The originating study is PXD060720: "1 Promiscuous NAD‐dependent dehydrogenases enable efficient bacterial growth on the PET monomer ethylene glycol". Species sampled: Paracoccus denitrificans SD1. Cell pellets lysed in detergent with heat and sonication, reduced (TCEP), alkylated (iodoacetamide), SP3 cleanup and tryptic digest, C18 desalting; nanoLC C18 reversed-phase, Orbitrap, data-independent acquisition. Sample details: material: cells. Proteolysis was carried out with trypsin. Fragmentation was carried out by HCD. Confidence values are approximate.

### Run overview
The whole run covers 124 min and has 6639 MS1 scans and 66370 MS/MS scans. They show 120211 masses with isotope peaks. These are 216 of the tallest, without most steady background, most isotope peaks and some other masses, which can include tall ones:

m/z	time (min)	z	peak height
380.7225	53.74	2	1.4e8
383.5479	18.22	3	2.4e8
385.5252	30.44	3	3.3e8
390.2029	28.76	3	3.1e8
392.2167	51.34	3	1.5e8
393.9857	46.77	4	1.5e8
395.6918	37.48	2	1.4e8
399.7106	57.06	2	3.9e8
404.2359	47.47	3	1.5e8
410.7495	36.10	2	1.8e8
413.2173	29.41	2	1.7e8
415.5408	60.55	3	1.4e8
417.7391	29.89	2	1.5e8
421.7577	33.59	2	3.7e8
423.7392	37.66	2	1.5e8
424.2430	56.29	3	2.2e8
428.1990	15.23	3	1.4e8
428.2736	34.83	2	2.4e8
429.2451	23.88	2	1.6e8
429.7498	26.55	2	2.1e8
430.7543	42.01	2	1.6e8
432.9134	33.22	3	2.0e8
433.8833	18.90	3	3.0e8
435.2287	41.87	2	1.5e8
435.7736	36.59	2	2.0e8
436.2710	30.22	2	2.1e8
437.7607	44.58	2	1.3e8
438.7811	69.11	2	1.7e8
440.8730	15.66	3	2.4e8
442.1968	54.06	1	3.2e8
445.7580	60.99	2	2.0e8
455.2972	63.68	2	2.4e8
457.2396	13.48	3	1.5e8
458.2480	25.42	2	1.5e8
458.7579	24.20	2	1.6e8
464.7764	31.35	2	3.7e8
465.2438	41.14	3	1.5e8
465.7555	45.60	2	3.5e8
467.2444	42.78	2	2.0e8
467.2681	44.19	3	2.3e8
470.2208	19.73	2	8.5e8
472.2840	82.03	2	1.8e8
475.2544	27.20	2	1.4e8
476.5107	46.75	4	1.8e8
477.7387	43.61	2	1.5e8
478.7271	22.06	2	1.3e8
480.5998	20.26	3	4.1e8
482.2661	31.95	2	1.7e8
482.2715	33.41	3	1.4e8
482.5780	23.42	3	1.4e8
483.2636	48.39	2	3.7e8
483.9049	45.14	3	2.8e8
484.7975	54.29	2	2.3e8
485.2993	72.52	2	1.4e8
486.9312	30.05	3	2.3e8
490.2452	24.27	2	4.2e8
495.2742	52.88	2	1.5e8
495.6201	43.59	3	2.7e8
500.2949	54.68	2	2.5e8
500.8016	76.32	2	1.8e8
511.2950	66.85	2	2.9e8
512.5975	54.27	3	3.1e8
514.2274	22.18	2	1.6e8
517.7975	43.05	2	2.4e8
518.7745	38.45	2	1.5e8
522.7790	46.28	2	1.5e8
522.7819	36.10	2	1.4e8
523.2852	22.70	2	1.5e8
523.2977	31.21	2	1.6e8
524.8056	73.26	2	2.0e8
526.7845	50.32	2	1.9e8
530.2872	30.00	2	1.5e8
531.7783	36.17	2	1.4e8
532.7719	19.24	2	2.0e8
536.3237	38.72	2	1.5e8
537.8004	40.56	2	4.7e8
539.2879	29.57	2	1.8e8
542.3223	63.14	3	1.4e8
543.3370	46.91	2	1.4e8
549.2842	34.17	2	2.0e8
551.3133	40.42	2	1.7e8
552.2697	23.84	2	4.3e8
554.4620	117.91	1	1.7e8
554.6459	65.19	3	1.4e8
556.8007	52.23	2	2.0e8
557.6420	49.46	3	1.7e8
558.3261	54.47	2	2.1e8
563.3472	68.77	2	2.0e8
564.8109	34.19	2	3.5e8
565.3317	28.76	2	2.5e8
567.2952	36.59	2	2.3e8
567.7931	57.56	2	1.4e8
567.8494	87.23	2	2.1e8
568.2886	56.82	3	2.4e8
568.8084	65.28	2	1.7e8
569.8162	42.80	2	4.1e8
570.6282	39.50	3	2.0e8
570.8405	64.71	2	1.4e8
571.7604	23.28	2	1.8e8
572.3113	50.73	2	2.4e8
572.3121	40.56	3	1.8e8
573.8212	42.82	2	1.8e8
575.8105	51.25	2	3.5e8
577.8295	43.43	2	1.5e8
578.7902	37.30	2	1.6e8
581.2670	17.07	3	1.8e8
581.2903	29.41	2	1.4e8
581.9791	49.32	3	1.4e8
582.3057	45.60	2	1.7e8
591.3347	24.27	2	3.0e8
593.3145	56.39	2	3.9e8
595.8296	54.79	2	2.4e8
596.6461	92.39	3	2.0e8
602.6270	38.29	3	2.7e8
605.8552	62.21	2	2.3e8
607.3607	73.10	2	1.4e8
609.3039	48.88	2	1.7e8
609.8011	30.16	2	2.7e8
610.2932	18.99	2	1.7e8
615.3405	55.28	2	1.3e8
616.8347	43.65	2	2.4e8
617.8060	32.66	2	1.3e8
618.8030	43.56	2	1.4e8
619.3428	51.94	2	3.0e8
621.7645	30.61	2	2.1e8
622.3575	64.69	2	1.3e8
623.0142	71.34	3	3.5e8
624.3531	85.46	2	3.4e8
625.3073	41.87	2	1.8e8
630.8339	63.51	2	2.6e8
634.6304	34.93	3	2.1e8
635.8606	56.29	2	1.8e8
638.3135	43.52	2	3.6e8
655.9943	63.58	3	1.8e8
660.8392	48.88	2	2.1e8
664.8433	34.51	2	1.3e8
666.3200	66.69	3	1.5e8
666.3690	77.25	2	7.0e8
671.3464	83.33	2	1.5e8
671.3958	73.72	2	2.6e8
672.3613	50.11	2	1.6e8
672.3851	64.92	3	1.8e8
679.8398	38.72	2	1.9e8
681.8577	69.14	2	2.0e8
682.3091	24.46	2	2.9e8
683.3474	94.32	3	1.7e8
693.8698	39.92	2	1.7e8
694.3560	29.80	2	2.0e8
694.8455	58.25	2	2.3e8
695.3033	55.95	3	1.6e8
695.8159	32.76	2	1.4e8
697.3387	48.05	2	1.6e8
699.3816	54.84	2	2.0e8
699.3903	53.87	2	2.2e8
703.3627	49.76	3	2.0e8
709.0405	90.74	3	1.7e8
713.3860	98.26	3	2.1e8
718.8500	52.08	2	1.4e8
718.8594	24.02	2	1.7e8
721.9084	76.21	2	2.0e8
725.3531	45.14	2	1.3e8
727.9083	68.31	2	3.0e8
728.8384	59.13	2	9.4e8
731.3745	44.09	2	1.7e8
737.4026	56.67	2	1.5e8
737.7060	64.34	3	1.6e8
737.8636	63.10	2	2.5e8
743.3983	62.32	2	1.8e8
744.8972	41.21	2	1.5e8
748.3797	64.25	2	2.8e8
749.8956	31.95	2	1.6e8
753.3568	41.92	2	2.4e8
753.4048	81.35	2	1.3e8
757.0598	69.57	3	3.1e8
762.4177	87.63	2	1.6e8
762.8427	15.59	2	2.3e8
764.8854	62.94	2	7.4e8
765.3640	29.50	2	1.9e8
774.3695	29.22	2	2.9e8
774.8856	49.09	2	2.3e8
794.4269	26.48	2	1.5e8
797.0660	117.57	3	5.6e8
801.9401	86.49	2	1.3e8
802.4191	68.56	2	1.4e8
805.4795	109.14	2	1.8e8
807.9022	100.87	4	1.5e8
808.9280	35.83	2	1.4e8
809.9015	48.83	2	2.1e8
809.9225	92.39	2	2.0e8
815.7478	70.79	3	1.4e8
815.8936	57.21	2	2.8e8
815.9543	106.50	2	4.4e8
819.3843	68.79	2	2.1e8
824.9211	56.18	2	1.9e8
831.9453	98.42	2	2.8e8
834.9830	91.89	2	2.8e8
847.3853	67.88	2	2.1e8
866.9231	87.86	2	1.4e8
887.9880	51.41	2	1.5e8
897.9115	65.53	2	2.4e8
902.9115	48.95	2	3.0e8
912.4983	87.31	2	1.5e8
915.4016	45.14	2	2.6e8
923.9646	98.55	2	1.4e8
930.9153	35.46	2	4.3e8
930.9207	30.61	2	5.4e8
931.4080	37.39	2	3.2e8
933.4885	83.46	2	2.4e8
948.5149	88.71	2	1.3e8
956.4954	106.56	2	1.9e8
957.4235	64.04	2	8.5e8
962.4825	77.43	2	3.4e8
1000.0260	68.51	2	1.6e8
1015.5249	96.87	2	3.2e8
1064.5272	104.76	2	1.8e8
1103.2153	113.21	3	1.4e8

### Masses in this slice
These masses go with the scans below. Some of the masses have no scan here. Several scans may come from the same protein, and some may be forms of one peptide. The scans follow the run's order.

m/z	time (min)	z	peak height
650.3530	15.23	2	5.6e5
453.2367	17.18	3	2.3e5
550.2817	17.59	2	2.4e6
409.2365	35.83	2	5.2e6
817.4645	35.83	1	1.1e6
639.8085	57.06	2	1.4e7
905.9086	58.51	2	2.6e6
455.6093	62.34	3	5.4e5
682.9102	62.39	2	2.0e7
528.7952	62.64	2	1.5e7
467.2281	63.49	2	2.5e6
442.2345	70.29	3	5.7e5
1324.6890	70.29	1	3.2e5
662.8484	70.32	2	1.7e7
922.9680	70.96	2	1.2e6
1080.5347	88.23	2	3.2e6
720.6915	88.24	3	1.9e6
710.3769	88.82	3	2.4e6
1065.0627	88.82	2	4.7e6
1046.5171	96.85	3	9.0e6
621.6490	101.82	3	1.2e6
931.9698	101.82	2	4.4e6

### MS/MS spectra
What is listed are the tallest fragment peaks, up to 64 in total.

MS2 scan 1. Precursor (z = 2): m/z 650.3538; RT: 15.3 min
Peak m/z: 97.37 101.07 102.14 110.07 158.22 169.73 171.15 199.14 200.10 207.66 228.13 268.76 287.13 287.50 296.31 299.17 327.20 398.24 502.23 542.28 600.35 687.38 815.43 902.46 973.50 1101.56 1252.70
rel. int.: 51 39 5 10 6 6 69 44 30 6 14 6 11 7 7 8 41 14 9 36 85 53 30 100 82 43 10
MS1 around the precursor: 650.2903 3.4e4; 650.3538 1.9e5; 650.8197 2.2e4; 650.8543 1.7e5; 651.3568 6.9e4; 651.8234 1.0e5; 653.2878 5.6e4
Leading candidate: VVQASQSPGAVTR [very high]
From: Transcriptional regulator, Fis family (Pden_2365, A1B4L1)
Marked peaks: 600.35 [y6], 687.38 [y7], 815.43 [y8], 902.46 [y9], 973.50 [y10], 1101.56 [y11], 199.14 [b2], 327.20 [b3], 398.24 [b4], 542.28 [y11-H2O++], 171.15 [a2], 200.10 [int(QA)], 228.13 [int(VQ)], 287.13 [int(QAS)], 299.17 [int(VQA)], 101.07 [immonium Q]

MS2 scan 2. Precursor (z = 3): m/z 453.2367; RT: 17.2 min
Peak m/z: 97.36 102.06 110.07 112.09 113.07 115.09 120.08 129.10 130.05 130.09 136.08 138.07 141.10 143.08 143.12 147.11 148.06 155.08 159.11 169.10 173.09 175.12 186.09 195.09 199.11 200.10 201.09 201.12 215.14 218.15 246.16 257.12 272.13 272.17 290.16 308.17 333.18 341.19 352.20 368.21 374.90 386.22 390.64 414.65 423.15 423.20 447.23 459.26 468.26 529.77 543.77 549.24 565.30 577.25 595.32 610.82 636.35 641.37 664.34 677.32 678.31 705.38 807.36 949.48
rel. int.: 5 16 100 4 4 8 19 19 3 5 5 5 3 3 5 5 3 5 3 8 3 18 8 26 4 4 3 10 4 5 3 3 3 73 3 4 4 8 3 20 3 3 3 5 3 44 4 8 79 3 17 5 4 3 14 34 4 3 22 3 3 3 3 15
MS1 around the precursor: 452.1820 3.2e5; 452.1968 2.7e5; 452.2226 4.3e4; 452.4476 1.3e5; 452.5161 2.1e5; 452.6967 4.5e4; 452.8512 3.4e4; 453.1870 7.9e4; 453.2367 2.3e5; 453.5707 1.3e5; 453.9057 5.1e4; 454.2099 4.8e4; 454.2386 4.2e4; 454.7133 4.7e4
Leading candidate: HGLDPSRPPEPR [very high]
From: Transcriptional regulator, Fis family (Pden_2365, A1B4L1)
Marked peaks: 175.12 [y1], 272.17 [y2], 595.32 [y5], 468.26 [y8++], 610.82 [y11++], 195.09 [b2], 308.17 [b3], 423.20 [b4], 543.77 [b10++], 290.16 [b3-H2O], 447.23 [precursor-H2O+++], 341.19 [int(PSR)], 664.34 [int(PSRPPE)], 102.06 [immonium E], 110.07 [immonium H], 112.09 [immonium R-NH3]

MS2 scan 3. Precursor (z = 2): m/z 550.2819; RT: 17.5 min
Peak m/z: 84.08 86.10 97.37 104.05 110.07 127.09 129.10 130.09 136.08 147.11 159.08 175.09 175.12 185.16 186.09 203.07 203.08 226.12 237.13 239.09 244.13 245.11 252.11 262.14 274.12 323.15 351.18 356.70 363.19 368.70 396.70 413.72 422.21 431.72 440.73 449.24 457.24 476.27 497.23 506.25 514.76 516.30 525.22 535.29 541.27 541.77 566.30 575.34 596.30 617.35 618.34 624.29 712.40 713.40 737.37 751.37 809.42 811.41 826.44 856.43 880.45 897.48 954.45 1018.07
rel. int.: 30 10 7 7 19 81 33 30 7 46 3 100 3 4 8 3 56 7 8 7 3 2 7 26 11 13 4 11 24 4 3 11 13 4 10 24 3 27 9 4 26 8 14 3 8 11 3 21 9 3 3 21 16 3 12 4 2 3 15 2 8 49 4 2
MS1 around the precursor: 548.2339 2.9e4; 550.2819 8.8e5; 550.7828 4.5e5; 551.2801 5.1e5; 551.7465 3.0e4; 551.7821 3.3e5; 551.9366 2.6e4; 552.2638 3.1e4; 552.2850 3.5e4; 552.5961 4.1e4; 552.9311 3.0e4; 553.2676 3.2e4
Leading candidate: AMANHVLTDK [very high]
From: Probable transaldolase (tal, A1B4Z2)
Marked peaks: 147.11 [y1], 262.14 [y2], 363.19 [y3], 476.27 [y4], 575.34 [y5], 712.40 [y6], 356.70 [y6++], 826.44 [y7], 413.72 [y7++], 897.48 [y8], 449.24 [y8++], 514.76 [y9++], 203.08 [b2], 274.12 [b3], 525.22 [b5], 624.29 [b6], 737.37 [b7], 129.10 [y1-H2O], 130.09 [y1-NH3], 244.13 [y2-H2O], 245.11 [y2-NH3], 809.42 [y7-NH3], 880.45 [y8-NH3], 440.73 [y8-NH3++], 506.25 [y9-NH3++], 175.09 [a2], 497.23 [a5], 596.30 [a6], 541.27 [precursor-H2O++], 541.77 [precursor-NH3++], 186.09 [int(AN)], 237.13 [int(HV)], 252.11 [int(NH)], 323.15 [int(ANH)], 351.18 [int(NHV)], 422.21 [int(ANHV)], 84.08 [immonium K-NH3], 86.10 [immonium L/I], 104.05 [immonium M], 110.07 [immonium H]

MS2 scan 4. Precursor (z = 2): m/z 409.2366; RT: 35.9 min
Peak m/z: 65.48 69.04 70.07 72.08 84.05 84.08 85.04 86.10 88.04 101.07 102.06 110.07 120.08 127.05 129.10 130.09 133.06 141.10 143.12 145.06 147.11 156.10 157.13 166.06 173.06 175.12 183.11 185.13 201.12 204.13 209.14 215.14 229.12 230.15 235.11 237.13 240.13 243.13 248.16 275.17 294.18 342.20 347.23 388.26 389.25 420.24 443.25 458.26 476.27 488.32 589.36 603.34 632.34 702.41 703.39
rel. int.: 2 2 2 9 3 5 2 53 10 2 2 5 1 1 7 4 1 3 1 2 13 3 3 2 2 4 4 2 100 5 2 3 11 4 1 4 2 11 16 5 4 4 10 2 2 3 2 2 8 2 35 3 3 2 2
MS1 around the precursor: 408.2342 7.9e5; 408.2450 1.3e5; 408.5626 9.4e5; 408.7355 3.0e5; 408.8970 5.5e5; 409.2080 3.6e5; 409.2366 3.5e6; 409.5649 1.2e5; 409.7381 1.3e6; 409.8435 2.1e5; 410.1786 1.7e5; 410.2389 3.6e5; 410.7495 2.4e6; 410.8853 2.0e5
Leading candidate: DILEVTK [very high]
From: Probable transaldolase (tal, A1B4Z2)
Marked peaks: 147.11 [y1], 248.16 [y2], 347.23 [y3], 476.27 [y4], 589.36 [y5], 229.12 [b2], 342.20 [b3], 129.10 [y1-H2O], 130.09 [y1-NH3], 230.15 [y2-H2O], 458.26 [y4-H2O], 88.04 [a1], 201.12 [a2], 215.14 [int(LE-CO)], 243.13 [int(LE)], 443.25 [int(LEVT)], 72.08 [immonium V], 84.05 [immonium E-H2O], 84.08 [immonium K-NH3], 86.10 [immonium L/I], 102.06 [immonium E]

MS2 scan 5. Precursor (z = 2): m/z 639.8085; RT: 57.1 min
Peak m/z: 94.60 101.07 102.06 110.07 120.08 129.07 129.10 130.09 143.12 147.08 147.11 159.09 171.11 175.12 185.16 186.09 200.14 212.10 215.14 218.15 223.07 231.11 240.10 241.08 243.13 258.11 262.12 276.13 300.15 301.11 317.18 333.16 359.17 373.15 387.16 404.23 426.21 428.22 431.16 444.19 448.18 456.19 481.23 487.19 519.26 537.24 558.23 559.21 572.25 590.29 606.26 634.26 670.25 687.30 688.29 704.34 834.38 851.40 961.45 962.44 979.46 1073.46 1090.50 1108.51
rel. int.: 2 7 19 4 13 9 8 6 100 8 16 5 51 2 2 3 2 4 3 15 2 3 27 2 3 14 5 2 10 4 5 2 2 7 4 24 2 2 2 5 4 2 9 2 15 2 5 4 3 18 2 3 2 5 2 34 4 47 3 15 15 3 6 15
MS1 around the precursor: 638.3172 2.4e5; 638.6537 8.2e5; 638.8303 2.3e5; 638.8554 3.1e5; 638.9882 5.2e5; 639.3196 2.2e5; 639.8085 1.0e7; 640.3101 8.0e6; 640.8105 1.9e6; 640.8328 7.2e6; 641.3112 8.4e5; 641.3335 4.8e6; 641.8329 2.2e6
Leading candidate: GLEQFNADWAK [very high]
From: Probable transaldolase (tal, A1B4Z2)
Marked peaks: 147.11 [y1], 218.15 [y2], 404.23 [y3], 519.26 [y4], 590.29 [y5], 704.34 [y6], 851.40 [y7], 426.21 [y7++], 979.46 [y8], 1108.51 [y9], 171.11 [b2], 300.15 [b3], 428.22 [b4], 129.10 [y1-H2O], 130.09 [y1-NH3], 200.14 [y2-H2O], 687.30 [y6-NH3], 834.38 [y7-NH3], 961.45 [y8-H2O], 962.44 [y8-NH3], 481.23 [y8-H2O++], 1090.50 [y9-H2O], 143.12 [a2], 186.09 [int(NA)], 215.14 [int(LE-CO)], 240.10 [int(EQ-H2O)], 243.13 [int(LE)], 258.11 [int(EQ)], 262.12 [int(FN)], 276.13 [int(QF)], 301.11 [int(NAD)], 333.16 [int(FNA)], 373.15 [int(ADW)], 444.19 [int(ADWA)], 448.18 [int(FNAD)], 487.19 [int(NADW)], 101.07 [immonium Q], 102.06 [immonium E], 120.08 [immonium F], 159.09 [immonium W]

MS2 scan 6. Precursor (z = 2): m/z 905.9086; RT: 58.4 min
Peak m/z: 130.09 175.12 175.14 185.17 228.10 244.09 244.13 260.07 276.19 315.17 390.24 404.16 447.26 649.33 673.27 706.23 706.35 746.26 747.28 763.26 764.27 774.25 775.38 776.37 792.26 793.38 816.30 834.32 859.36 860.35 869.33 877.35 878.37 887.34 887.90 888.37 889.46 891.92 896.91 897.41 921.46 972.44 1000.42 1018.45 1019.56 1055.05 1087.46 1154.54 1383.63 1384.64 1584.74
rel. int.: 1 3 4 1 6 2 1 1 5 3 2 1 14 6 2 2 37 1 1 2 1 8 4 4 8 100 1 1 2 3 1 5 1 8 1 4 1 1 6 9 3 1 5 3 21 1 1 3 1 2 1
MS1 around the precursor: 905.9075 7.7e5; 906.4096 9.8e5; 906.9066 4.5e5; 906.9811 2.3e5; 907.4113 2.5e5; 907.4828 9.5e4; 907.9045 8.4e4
Leading candidate: unknown

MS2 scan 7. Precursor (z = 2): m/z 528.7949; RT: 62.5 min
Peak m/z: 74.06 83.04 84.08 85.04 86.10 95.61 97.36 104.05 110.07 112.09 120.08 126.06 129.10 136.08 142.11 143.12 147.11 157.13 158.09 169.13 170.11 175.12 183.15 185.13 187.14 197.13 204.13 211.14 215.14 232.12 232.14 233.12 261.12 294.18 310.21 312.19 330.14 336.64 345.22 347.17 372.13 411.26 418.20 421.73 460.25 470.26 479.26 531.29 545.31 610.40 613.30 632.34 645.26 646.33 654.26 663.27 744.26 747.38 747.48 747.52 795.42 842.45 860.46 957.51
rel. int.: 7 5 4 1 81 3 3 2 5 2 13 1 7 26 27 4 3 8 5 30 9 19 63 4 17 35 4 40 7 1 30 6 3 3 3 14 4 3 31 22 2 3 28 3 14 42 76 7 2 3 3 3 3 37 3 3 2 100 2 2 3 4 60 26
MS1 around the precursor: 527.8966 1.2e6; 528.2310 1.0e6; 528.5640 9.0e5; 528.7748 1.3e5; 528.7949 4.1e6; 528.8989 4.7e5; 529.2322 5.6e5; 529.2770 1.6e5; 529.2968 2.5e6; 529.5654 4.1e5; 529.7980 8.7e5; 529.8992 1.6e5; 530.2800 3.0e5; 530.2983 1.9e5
Leading candidate: VPLTWDGLR [very high]
From: Probable transaldolase (tal, A1B4Z2)
Marked peaks: 175.12 [y1], 345.22 [y3], 460.25 [y4], 646.33 [y5], 747.38 [y6], 860.46 [y7], 957.51 [y8], 479.26 [y8++], 197.13 [b2], 310.21 [b3], 411.26 [b4], 158.09 [y1-NH3], 842.45 [y7-H2O], 421.73 [y7-H2O++], 470.26 [y8-H2O++], 169.13 [a2], 183.15 [int(PL-CO)], 187.14 [int(LT-CO)], 211.14 [int(PL)], 215.14 [int(LT)], 294.18 [int(PLT-H2O)], 312.19 [int(PLT)], 613.30 [int(PLTWD)], 74.06 [immonium T], 86.10 [immonium L/I], 112.09 [immonium R-NH3]

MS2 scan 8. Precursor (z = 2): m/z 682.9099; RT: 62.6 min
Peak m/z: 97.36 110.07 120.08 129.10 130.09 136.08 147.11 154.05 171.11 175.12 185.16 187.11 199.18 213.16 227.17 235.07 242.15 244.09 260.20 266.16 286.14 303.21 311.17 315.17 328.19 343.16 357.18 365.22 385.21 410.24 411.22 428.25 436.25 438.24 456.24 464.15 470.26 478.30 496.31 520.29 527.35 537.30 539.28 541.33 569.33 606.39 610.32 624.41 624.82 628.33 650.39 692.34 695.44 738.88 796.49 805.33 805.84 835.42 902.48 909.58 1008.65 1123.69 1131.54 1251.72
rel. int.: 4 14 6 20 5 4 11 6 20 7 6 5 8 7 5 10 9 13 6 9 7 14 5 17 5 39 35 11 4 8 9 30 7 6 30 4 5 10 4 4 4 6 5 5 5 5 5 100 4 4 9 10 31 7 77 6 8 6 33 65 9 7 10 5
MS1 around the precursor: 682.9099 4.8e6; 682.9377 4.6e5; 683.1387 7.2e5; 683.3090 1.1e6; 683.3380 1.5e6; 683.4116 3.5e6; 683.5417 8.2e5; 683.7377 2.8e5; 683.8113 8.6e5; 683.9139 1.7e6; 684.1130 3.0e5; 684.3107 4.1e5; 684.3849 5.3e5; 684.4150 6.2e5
Leading candidate: IGADVITAPPAVIK [very high]
From: Probable transaldolase (tal, A1B4Z2)
Marked peaks: 147.11 [y1], 260.20 [y2], 527.35 [y5], 624.41 [y6], 695.44 [y7], 796.49 [y8], 909.58 [y9], 1008.65 [y10], 171.11 [b2], 242.15 [b3], 357.18 [b4], 456.24 [b5], 569.33 [b6], 129.10 [y1-H2O], 130.09 [y1-NH3], 496.31 [y10-NH3++], 438.24 [b5-H2O], 428.25 [a5], 541.33 [a6], 185.16 [int(VI-CO)], 213.16 [int(VI)], 244.09 [int(GAD)], 286.14 [int(ADV)], 328.19 [int(DVI)], 343.16 [int(GADV)], 365.22 [int(PPAV)], 478.30 [int(PPAVI)]
Probable co-eluting peptide: SM[Oxidation]NDPLGDMLTR/2 at m/z 683.31, with 175.12 [y1], 235.07 [b2], 464.15 [b4], 520.29 [y4], 692.34 [y6], 902.48 [y8], 1131.54 [y10]

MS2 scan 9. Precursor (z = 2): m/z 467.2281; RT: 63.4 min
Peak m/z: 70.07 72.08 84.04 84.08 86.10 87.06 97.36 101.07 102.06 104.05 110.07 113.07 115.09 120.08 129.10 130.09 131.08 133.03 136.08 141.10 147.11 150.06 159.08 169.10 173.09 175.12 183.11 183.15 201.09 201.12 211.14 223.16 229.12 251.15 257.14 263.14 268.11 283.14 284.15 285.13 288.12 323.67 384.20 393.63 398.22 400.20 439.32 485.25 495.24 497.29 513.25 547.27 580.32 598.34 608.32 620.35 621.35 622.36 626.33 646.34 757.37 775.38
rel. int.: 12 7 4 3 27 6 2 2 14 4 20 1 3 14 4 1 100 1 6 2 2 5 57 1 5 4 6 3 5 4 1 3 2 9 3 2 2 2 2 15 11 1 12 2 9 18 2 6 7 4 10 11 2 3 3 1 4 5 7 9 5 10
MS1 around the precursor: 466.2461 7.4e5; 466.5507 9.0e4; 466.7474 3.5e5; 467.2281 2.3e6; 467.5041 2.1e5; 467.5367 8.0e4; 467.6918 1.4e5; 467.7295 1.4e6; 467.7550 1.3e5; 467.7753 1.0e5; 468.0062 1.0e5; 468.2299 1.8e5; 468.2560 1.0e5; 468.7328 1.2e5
Leading candidate: no peptide assigned

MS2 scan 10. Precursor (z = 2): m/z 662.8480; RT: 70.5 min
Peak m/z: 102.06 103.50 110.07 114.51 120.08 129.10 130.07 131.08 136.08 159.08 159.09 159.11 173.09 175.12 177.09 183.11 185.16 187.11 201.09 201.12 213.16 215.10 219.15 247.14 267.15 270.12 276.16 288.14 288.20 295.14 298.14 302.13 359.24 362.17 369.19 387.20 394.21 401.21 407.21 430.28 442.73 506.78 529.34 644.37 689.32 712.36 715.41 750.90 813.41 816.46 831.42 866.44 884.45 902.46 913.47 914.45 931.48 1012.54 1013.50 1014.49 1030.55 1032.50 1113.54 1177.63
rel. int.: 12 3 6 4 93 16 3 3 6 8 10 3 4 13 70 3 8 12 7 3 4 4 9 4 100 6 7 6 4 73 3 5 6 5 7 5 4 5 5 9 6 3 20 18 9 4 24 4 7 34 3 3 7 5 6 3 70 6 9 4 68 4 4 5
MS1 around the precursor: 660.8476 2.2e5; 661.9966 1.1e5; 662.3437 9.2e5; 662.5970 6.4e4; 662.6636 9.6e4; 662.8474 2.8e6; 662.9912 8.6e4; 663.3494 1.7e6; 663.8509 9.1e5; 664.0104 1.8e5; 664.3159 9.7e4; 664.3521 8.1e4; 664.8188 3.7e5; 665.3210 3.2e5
Leading candidate: FFVDTADVAAIR [very high]
From: Probable transaldolase (tal, A1B4Z2)
Marked peaks: 175.12 [y1], 288.20 [y2], 359.24 [y3], 430.28 [y4], 529.34 [y5], 644.37 [y6], 715.41 [y7], 816.46 [y8], 931.48 [y9], 1030.55 [y10], 1177.63 [y11], 295.14 [b2], 394.21 [b3], 913.47 [y9-H2O], 914.45 [y9-NH3], 1012.54 [y10-H2O], 506.78 [y10-H2O++], 267.15 [a2], 173.09 [int(TA)], 187.11 [int(VD-CO)], 215.10 [int(VD)], 219.15 [int(FV-CO)], 247.14 [int(FV)], 362.17 [int(FVD)], 120.08 [immonium F]

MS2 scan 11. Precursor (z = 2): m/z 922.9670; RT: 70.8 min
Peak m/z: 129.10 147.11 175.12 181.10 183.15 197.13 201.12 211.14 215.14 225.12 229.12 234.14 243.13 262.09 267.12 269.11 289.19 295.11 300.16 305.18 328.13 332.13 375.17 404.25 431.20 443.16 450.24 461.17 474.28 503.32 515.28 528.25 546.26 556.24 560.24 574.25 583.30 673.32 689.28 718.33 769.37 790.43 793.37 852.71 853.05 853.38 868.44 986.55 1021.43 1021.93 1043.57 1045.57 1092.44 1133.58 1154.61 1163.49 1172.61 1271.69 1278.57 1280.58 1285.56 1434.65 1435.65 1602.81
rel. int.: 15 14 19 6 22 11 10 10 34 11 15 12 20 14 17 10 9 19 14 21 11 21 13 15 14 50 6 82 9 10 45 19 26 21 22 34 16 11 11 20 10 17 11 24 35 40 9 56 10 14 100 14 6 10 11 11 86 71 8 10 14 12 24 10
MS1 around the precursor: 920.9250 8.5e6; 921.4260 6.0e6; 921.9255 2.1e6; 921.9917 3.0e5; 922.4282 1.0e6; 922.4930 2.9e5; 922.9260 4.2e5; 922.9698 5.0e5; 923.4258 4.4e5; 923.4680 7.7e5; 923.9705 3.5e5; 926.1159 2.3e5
Leading candidate: EICDIVEGPVSAEVVASK [high]
From: Probable transaldolase (tal, A1B4Z2)
Marked peaks: 147.11 [y1], 234.14 [y2], 305.18 [y3], 404.25 [y4], 503.32 [y5], 790.43 [y8], 986.55 [y10], 1043.57 [y11], 1172.61 [y12], 1271.69 [y13], 1602.81 [y16], 243.13 [b2], 461.17 [b4], 574.25 [b5], 673.32 [b6], 129.10 [y1-H2O], 1154.61 [y12-H2O], 225.12 [b2-H2O], 328.13 [b3-H2O], 443.16 [b4-H2O], 556.24 [b5-H2O], 215.14 [a2], 546.26 [a5], 197.13 [int(PV)], 201.12 [int(DI-CO)], 229.12 [int(DI)], 300.16 [int(AEV)], 332.13 [int(ICD)], 431.20 [int(CDIV)]

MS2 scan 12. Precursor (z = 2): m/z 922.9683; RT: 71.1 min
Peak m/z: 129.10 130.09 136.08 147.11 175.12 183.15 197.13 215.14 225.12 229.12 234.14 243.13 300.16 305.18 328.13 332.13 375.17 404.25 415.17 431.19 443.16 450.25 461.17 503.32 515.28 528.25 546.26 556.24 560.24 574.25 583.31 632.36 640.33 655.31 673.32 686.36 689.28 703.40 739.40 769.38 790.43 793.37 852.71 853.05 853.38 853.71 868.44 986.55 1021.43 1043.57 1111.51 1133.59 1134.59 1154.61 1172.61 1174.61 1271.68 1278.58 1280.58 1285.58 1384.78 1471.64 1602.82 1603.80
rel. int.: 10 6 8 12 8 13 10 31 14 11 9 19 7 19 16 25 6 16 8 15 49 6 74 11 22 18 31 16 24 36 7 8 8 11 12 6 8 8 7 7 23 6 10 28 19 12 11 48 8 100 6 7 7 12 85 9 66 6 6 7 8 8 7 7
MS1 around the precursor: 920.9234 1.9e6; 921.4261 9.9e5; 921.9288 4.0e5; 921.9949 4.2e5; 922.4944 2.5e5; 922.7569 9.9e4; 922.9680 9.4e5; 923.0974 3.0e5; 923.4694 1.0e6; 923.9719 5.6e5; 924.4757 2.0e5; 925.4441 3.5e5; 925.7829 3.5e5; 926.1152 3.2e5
The same precursor as scan 11 and at about the same time. Recurring here: scan 11's y4, y5, y8, y10, y11, y12, y13 and y16.
Leading candidate: EICDIVEGPVSAEVVASK [high]
From: Probable transaldolase (tal, A1B4Z2)
Marked peaks: 147.11 [y1], 234.14 [y2], 305.18 [y3], 404.25 [y4], 503.32 [y5], 632.36 [y6], 703.40 [y7], 790.43 [y8], 986.55 [y10], 1043.57 [y11], 1172.61 [y12], 1271.68 [y13], 1384.78 [y14], 1602.82 [y16], 243.13 [b2], 461.17 [b4], 574.25 [b5], 673.32 [b6], 129.10 [y1-H2O], 130.09 [y1-NH3], 1154.61 [y12-H2O], 225.12 [b2-H2O], 328.13 [b3-H2O], 443.16 [b4-H2O], 556.24 [b5-H2O], 655.31 [b6-H2O], 215.14 [a2], 546.26 [a5], 197.13 [int(PV)], 229.12 [int(DI)], 300.16 [int(AEV)], 332.13 [int(ICD)], 431.19 [int(CDIV)], 583.31 [int(PVSAEV)]

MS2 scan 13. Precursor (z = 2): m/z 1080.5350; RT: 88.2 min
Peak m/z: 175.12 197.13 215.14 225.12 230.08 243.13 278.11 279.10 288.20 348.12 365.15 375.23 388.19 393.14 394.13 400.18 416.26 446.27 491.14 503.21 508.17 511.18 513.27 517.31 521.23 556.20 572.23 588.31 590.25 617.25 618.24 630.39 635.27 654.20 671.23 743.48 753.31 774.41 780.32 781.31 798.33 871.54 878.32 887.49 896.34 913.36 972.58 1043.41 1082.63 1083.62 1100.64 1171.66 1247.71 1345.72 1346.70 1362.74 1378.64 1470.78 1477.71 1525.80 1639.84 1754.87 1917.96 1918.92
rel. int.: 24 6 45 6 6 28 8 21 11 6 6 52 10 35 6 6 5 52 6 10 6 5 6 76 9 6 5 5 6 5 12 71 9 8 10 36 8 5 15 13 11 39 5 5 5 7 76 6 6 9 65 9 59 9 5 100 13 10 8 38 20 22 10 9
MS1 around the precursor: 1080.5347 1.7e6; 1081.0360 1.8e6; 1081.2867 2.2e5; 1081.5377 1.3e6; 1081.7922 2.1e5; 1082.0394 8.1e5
Leading candidate: EIYDNYDFQTQILAASIR [very high]
From: Probable transaldolase (tal, A1B4Z2)
Marked peaks: 175.12 [y1], 288.20 [y2], 375.23 [y3], 446.27 [y4], 517.31 [y5], 630.39 [y6], 743.48 [y7], 871.54 [y8], 972.58 [y9], 1100.64 [y10], 1247.71 [y11], 1362.74 [y12], 1525.80 [y13], 1639.84 [y14], 1754.87 [y15], 243.13 [b2], 521.23 [b4], 635.27 [b5], 798.33 [b6], 913.36 [b7], 1082.63 [y10-H2O], 1083.62 [y10-NH3], 1345.72 [y12-NH3], 225.12 [b2-H2O], 388.19 [b3-H2O], 503.21 [b4-H2O], 618.24 [b5-NH3], 780.32 [b6-H2O], 781.31 [b6-NH3], 215.14 [a2], 230.08 [int(DN)], 278.11 [int(NY)], 279.10 [int(YD)], 393.14 [int(YDN)], 508.17 [int(DNYD)], 556.20 [int(YDNY)]

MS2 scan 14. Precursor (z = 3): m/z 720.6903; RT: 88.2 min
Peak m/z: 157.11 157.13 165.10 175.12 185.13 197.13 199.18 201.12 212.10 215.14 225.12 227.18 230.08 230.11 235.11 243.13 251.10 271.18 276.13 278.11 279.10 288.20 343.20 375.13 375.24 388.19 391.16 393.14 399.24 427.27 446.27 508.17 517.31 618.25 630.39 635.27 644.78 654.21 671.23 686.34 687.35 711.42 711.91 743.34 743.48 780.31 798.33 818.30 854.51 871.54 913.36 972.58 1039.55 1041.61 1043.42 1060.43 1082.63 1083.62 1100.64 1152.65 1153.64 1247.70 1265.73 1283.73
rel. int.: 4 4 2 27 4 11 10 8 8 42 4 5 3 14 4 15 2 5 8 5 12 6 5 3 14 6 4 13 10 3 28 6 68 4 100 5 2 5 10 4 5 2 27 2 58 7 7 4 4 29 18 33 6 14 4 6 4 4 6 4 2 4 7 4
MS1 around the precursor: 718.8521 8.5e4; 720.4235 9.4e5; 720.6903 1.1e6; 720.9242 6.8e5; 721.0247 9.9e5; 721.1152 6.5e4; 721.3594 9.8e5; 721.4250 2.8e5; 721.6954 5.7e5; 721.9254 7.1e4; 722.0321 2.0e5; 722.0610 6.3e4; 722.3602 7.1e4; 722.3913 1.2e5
Same neutral mass as scan 13, at another charge and at about the same time. Recurring here: that scan's y4, y5, y6, y7, y8, y9, y10 and y11.
Leading candidate: EIYDNYDFQTQILAASIR [very high]
From: Probable transaldolase (tal, A1B4Z2)
Marked peaks: 175.12 [y1], 288.20 [y2], 375.24 [y3], 446.27 [y4], 517.31 [y5], 630.39 [y6], 743.48 [y7], 871.54 [y8], 972.58 [y9], 1100.64 [y10], 1247.70 [y11], 243.13 [b2], 635.27 [b5], 798.33 [b6], 913.36 [b7], 1060.43 [b8], 157.11 [y1-H2O], 271.18 [y2-NH3], 854.51 [y8-NH3], 427.27 [y8-H2O++], 1082.63 [y10-H2O], 1083.62 [y10-NH3], 225.12 [b2-H2O], 388.19 [b3-H2O], 780.31 [b6-H2O], 215.14 [a2], 157.13 [int(LA-CO)], 185.13 [int(LA)], 199.18 [int(IL-CO)], 201.12 [int(SI)], 212.10 [int(QT-H2O)], 227.18 [int(IL)], 230.08 [int(DN)], 230.11 [int(QT)], 251.10 [int(YD-CO)], 276.13 [int(FQ)], 278.11 [int(NY)], 279.10 [int(YD)], 343.20 [int(TQI)], 391.16 [int(DFQ)], 393.14 [int(YDN)], 508.17 [int(DNYD)]
Probable co-eluting peptide: RIEPEVMIALLR/2 at m/z 720.42, with 399.24 [b3], 1039.55 [b9], 1041.61 [y9], 1265.73 [b11], 1283.73 [y11]

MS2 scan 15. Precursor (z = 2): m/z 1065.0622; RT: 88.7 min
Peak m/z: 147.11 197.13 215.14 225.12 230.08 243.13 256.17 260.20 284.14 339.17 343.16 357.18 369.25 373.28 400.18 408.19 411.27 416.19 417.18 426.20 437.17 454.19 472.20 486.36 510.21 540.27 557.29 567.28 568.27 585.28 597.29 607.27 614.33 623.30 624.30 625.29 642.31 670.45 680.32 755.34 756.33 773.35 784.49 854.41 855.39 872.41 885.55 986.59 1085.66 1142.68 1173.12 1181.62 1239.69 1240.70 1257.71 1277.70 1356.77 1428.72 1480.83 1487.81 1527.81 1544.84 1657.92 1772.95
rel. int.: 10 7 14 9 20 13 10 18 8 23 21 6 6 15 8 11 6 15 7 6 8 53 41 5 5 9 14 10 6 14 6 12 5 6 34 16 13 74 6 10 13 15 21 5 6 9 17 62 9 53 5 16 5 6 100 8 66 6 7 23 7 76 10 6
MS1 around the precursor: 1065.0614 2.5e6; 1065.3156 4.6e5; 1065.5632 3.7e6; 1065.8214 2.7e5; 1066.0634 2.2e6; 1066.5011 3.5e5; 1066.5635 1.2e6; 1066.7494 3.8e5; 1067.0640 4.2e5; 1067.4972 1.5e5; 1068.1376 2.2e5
Leading candidate: ELNDLGMVDGVTTNPSLILK [very high]
From: Probable transaldolase (tal, A1B4Z2)
Marked peaks: 147.11 [y1], 260.20 [y2], 373.28 [y3], 486.36 [y4], 670.45 [y6], 784.49 [y7], 986.59 [y9], 1085.66 [y10], 1142.68 [y11], 1257.71 [y12], 1356.77 [y13], 1487.81 [y14], 1544.84 [y15], 1657.92 [y16], 1772.95 [y17], 243.13 [b2], 357.18 [b3], 472.20 [b4], 585.28 [b5], 642.31 [b6], 773.35 [b7], 872.41 [b8], 1239.69 [y12-H2O], 1527.81 [y15-NH3], 225.12 [b2-H2O], 339.17 [b3-H2O], 454.19 [b4-H2O], 567.28 [b5-H2O], 568.27 [b5-NH3], 624.30 [b6-H2O], 755.34 [b7-H2O], 756.33 [b7-NH3], 854.41 [b8-H2O], 855.39 [b8-NH3], 215.14 [a2], 557.29 [a5], 230.08 [int(ND)], 343.16 [int(LND)], 400.18 [int(NDLG)], 1240.70 [y12-H2O iso1]

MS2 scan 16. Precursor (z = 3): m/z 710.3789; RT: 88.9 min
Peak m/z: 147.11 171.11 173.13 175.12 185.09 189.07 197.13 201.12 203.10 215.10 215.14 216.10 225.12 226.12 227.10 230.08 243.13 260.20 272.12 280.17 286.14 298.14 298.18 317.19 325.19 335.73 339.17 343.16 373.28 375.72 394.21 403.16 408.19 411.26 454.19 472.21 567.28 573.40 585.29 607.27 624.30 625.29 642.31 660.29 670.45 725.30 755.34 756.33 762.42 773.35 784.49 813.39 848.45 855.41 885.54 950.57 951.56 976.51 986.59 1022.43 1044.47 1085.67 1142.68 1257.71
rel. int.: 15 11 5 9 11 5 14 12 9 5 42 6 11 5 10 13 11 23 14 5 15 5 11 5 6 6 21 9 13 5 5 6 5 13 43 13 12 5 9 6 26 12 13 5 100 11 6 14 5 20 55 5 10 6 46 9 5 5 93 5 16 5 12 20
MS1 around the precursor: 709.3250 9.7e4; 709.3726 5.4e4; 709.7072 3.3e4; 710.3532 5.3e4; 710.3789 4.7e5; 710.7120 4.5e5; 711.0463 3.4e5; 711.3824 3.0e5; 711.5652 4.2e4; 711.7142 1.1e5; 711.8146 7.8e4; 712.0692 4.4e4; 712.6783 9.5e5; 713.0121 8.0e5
The same neutral mass as scan 15, in a different charge state and at about the same time. Recurring here: that scan's y2, y3, y6, y7, y9, y10, y11 and y12.
Leading candidate: ELNDLGMVDGVTTNPSLILK [very high]
From: Probable transaldolase (tal, A1B4Z2)
Marked peaks: 147.11 [y1], 260.20 [y2], 373.28 [y3], 573.40 [y5], 670.45 [y6], 335.73 [y6++], 784.49 [y7], 885.54 [y8], 986.59 [y9], 1085.67 [y10], 1142.68 [y11], 1257.71 [y12], 243.13 [b2], 472.21 [b4], 585.29 [b5], 642.31 [b6], 773.35 [b7], 1044.47 [b10], 225.12 [b2-H2O], 339.17 [b3-H2O], 454.19 [b4-H2O], 567.28 [b5-H2O], 624.30 [b6-H2O], 625.29 [b6-NH3], 755.34 [b7-H2O], 756.33 [b7-NH3], 855.41 [b8-NH3], 215.14 [a2], 171.11 [int(LG)], 173.13 [int(VT-CO)], 185.09 [int(PS)], 189.07 [int(GM)], 201.12 [int(VT)], 203.10 [int(TT)], 215.10 [int(VD)], 216.10 [int(TN)], 230.08 [int(ND)], 272.12 [int(VDG)], 280.17 [int(PSL-H2O)], 286.14 [int(DLG)], 298.18 [int(PSL)], 343.16 [int(LND)], 403.16 [int(GMVD)], 411.26 [int(PSLI)]

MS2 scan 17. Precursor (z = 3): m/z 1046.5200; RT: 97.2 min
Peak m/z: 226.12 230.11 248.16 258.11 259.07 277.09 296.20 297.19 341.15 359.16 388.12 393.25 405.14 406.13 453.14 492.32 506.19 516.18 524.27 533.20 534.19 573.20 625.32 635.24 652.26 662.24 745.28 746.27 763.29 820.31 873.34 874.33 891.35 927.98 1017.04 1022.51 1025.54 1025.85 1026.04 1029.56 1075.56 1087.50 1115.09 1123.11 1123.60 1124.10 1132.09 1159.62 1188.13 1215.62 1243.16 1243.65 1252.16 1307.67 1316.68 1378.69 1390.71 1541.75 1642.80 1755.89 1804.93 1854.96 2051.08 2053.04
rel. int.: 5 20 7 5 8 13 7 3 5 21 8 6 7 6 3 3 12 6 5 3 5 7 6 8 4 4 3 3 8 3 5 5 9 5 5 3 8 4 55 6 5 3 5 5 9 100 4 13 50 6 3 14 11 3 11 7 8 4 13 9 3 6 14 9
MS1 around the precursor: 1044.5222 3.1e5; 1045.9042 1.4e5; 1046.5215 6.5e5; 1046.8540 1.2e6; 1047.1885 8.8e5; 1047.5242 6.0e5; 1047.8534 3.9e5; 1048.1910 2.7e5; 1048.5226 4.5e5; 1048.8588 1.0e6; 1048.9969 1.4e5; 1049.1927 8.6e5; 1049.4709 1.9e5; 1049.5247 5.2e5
Leading candidate: none found

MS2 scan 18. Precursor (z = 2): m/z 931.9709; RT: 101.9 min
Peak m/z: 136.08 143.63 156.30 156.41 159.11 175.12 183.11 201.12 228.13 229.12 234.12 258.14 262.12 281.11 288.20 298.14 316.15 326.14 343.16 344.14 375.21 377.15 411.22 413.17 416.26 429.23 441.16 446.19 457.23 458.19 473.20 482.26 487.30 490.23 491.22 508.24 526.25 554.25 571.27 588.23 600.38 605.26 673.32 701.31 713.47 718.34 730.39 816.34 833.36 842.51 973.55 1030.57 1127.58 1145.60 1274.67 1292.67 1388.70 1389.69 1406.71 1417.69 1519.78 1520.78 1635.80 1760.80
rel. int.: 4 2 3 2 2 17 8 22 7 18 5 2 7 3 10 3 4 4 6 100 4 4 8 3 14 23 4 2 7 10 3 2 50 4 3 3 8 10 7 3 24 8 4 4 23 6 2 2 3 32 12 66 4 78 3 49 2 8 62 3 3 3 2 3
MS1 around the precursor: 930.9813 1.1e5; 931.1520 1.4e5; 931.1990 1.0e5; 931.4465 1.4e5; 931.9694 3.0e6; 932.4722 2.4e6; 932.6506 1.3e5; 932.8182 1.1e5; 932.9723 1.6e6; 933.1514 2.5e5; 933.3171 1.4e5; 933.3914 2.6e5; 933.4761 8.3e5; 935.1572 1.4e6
Leading candidate: LDDINFDGMELIAQIR [very high]
From: Probable transaldolase (tal, A1B4Z2)
Marked peaks: 175.12 [y1], 288.20 [y2], 416.26 [y3], 487.30 [y4], 600.38 [y5], 713.47 [y6], 842.51 [y7], 973.55 [y8], 1030.57 [y9], 1145.60 [y10], 1292.67 [y11], 1406.71 [y12], 229.12 [b2], 344.14 [b3], 457.23 [b4], 571.27 [b5], 718.34 [b6], 833.36 [b7], 1127.58 [y10-H2O], 1274.67 [y11-H2O], 1388.70 [y12-H2O], 1389.69 [y12-NH3], 326.14 [b3-H2O], 554.25 [b5-NH3], 701.31 [b6-NH3], 816.34 [b7-NH3], 201.12 [a2], 316.15 [a3], 429.23 [a4], 228.13 [int(IN)], 234.12 [int(NF-CO)], 262.12 [int(NF)], 343.16 [int(DIN)], 375.21 [int(INF)], 377.15 [int(NFD)], 458.19 [int(DDIN)], 490.23 [int(DINF)]

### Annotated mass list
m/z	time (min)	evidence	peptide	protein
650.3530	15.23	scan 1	VVQASQSPGAVTR	Transcriptional regulator, Fis family (A1B4L1)
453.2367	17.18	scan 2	HGLDPSRPPEPR	Transcriptional regulator, Fis family (A1B4L1)
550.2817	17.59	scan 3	AMANHVLTDK	tal
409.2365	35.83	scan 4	DILEVTK	tal
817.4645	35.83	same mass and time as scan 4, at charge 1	DILEVTK	tal
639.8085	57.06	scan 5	GLEQFNADWAK	tal
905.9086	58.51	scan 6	unknown	-
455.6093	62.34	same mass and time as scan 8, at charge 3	IGADVITAPPAVIK	tal
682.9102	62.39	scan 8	IGADVITAPPAVIK	tal
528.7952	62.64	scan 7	VPLTWDGLR	tal
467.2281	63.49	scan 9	unknown	-
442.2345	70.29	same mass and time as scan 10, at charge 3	FFVDTADVAAIR	tal
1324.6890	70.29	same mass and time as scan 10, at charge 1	FFVDTADVAAIR	tal
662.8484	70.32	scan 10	FFVDTADVAAIR	tal
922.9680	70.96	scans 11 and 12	EICDIVEGPVSAEVVASK	tal
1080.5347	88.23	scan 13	EIYDNYDFQTQILAASIR	tal
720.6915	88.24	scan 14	EIYDNYDFQTQILAASIR	tal
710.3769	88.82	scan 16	ELNDLGMVDGVTTNPSLILK	tal
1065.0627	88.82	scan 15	ELNDLGMVDGVTTNPSLILK	tal
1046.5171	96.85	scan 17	unknown	-
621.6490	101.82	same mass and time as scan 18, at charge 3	LDDINFDGMELIAQIR	tal
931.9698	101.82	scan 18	LDDINFDGMELIAQIR	tal

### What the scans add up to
- Scans 1 and 2: 2 peptides of Transcriptional regulator, Fis family (Pden_2365, A1B4L1). These scans cover residues 47-59 and 71-82 of its 361 residues.
- Scans 3, 4, 5, 7, 8, 10, 11, 12, 13, 14, 15, 16 and 18: 10 peptides of Probable transaldolase (tal, A1B4Z2). These scans cover residues 3-34, 38-62, 84-92, 133-166 and 177-211 of its 217 residues.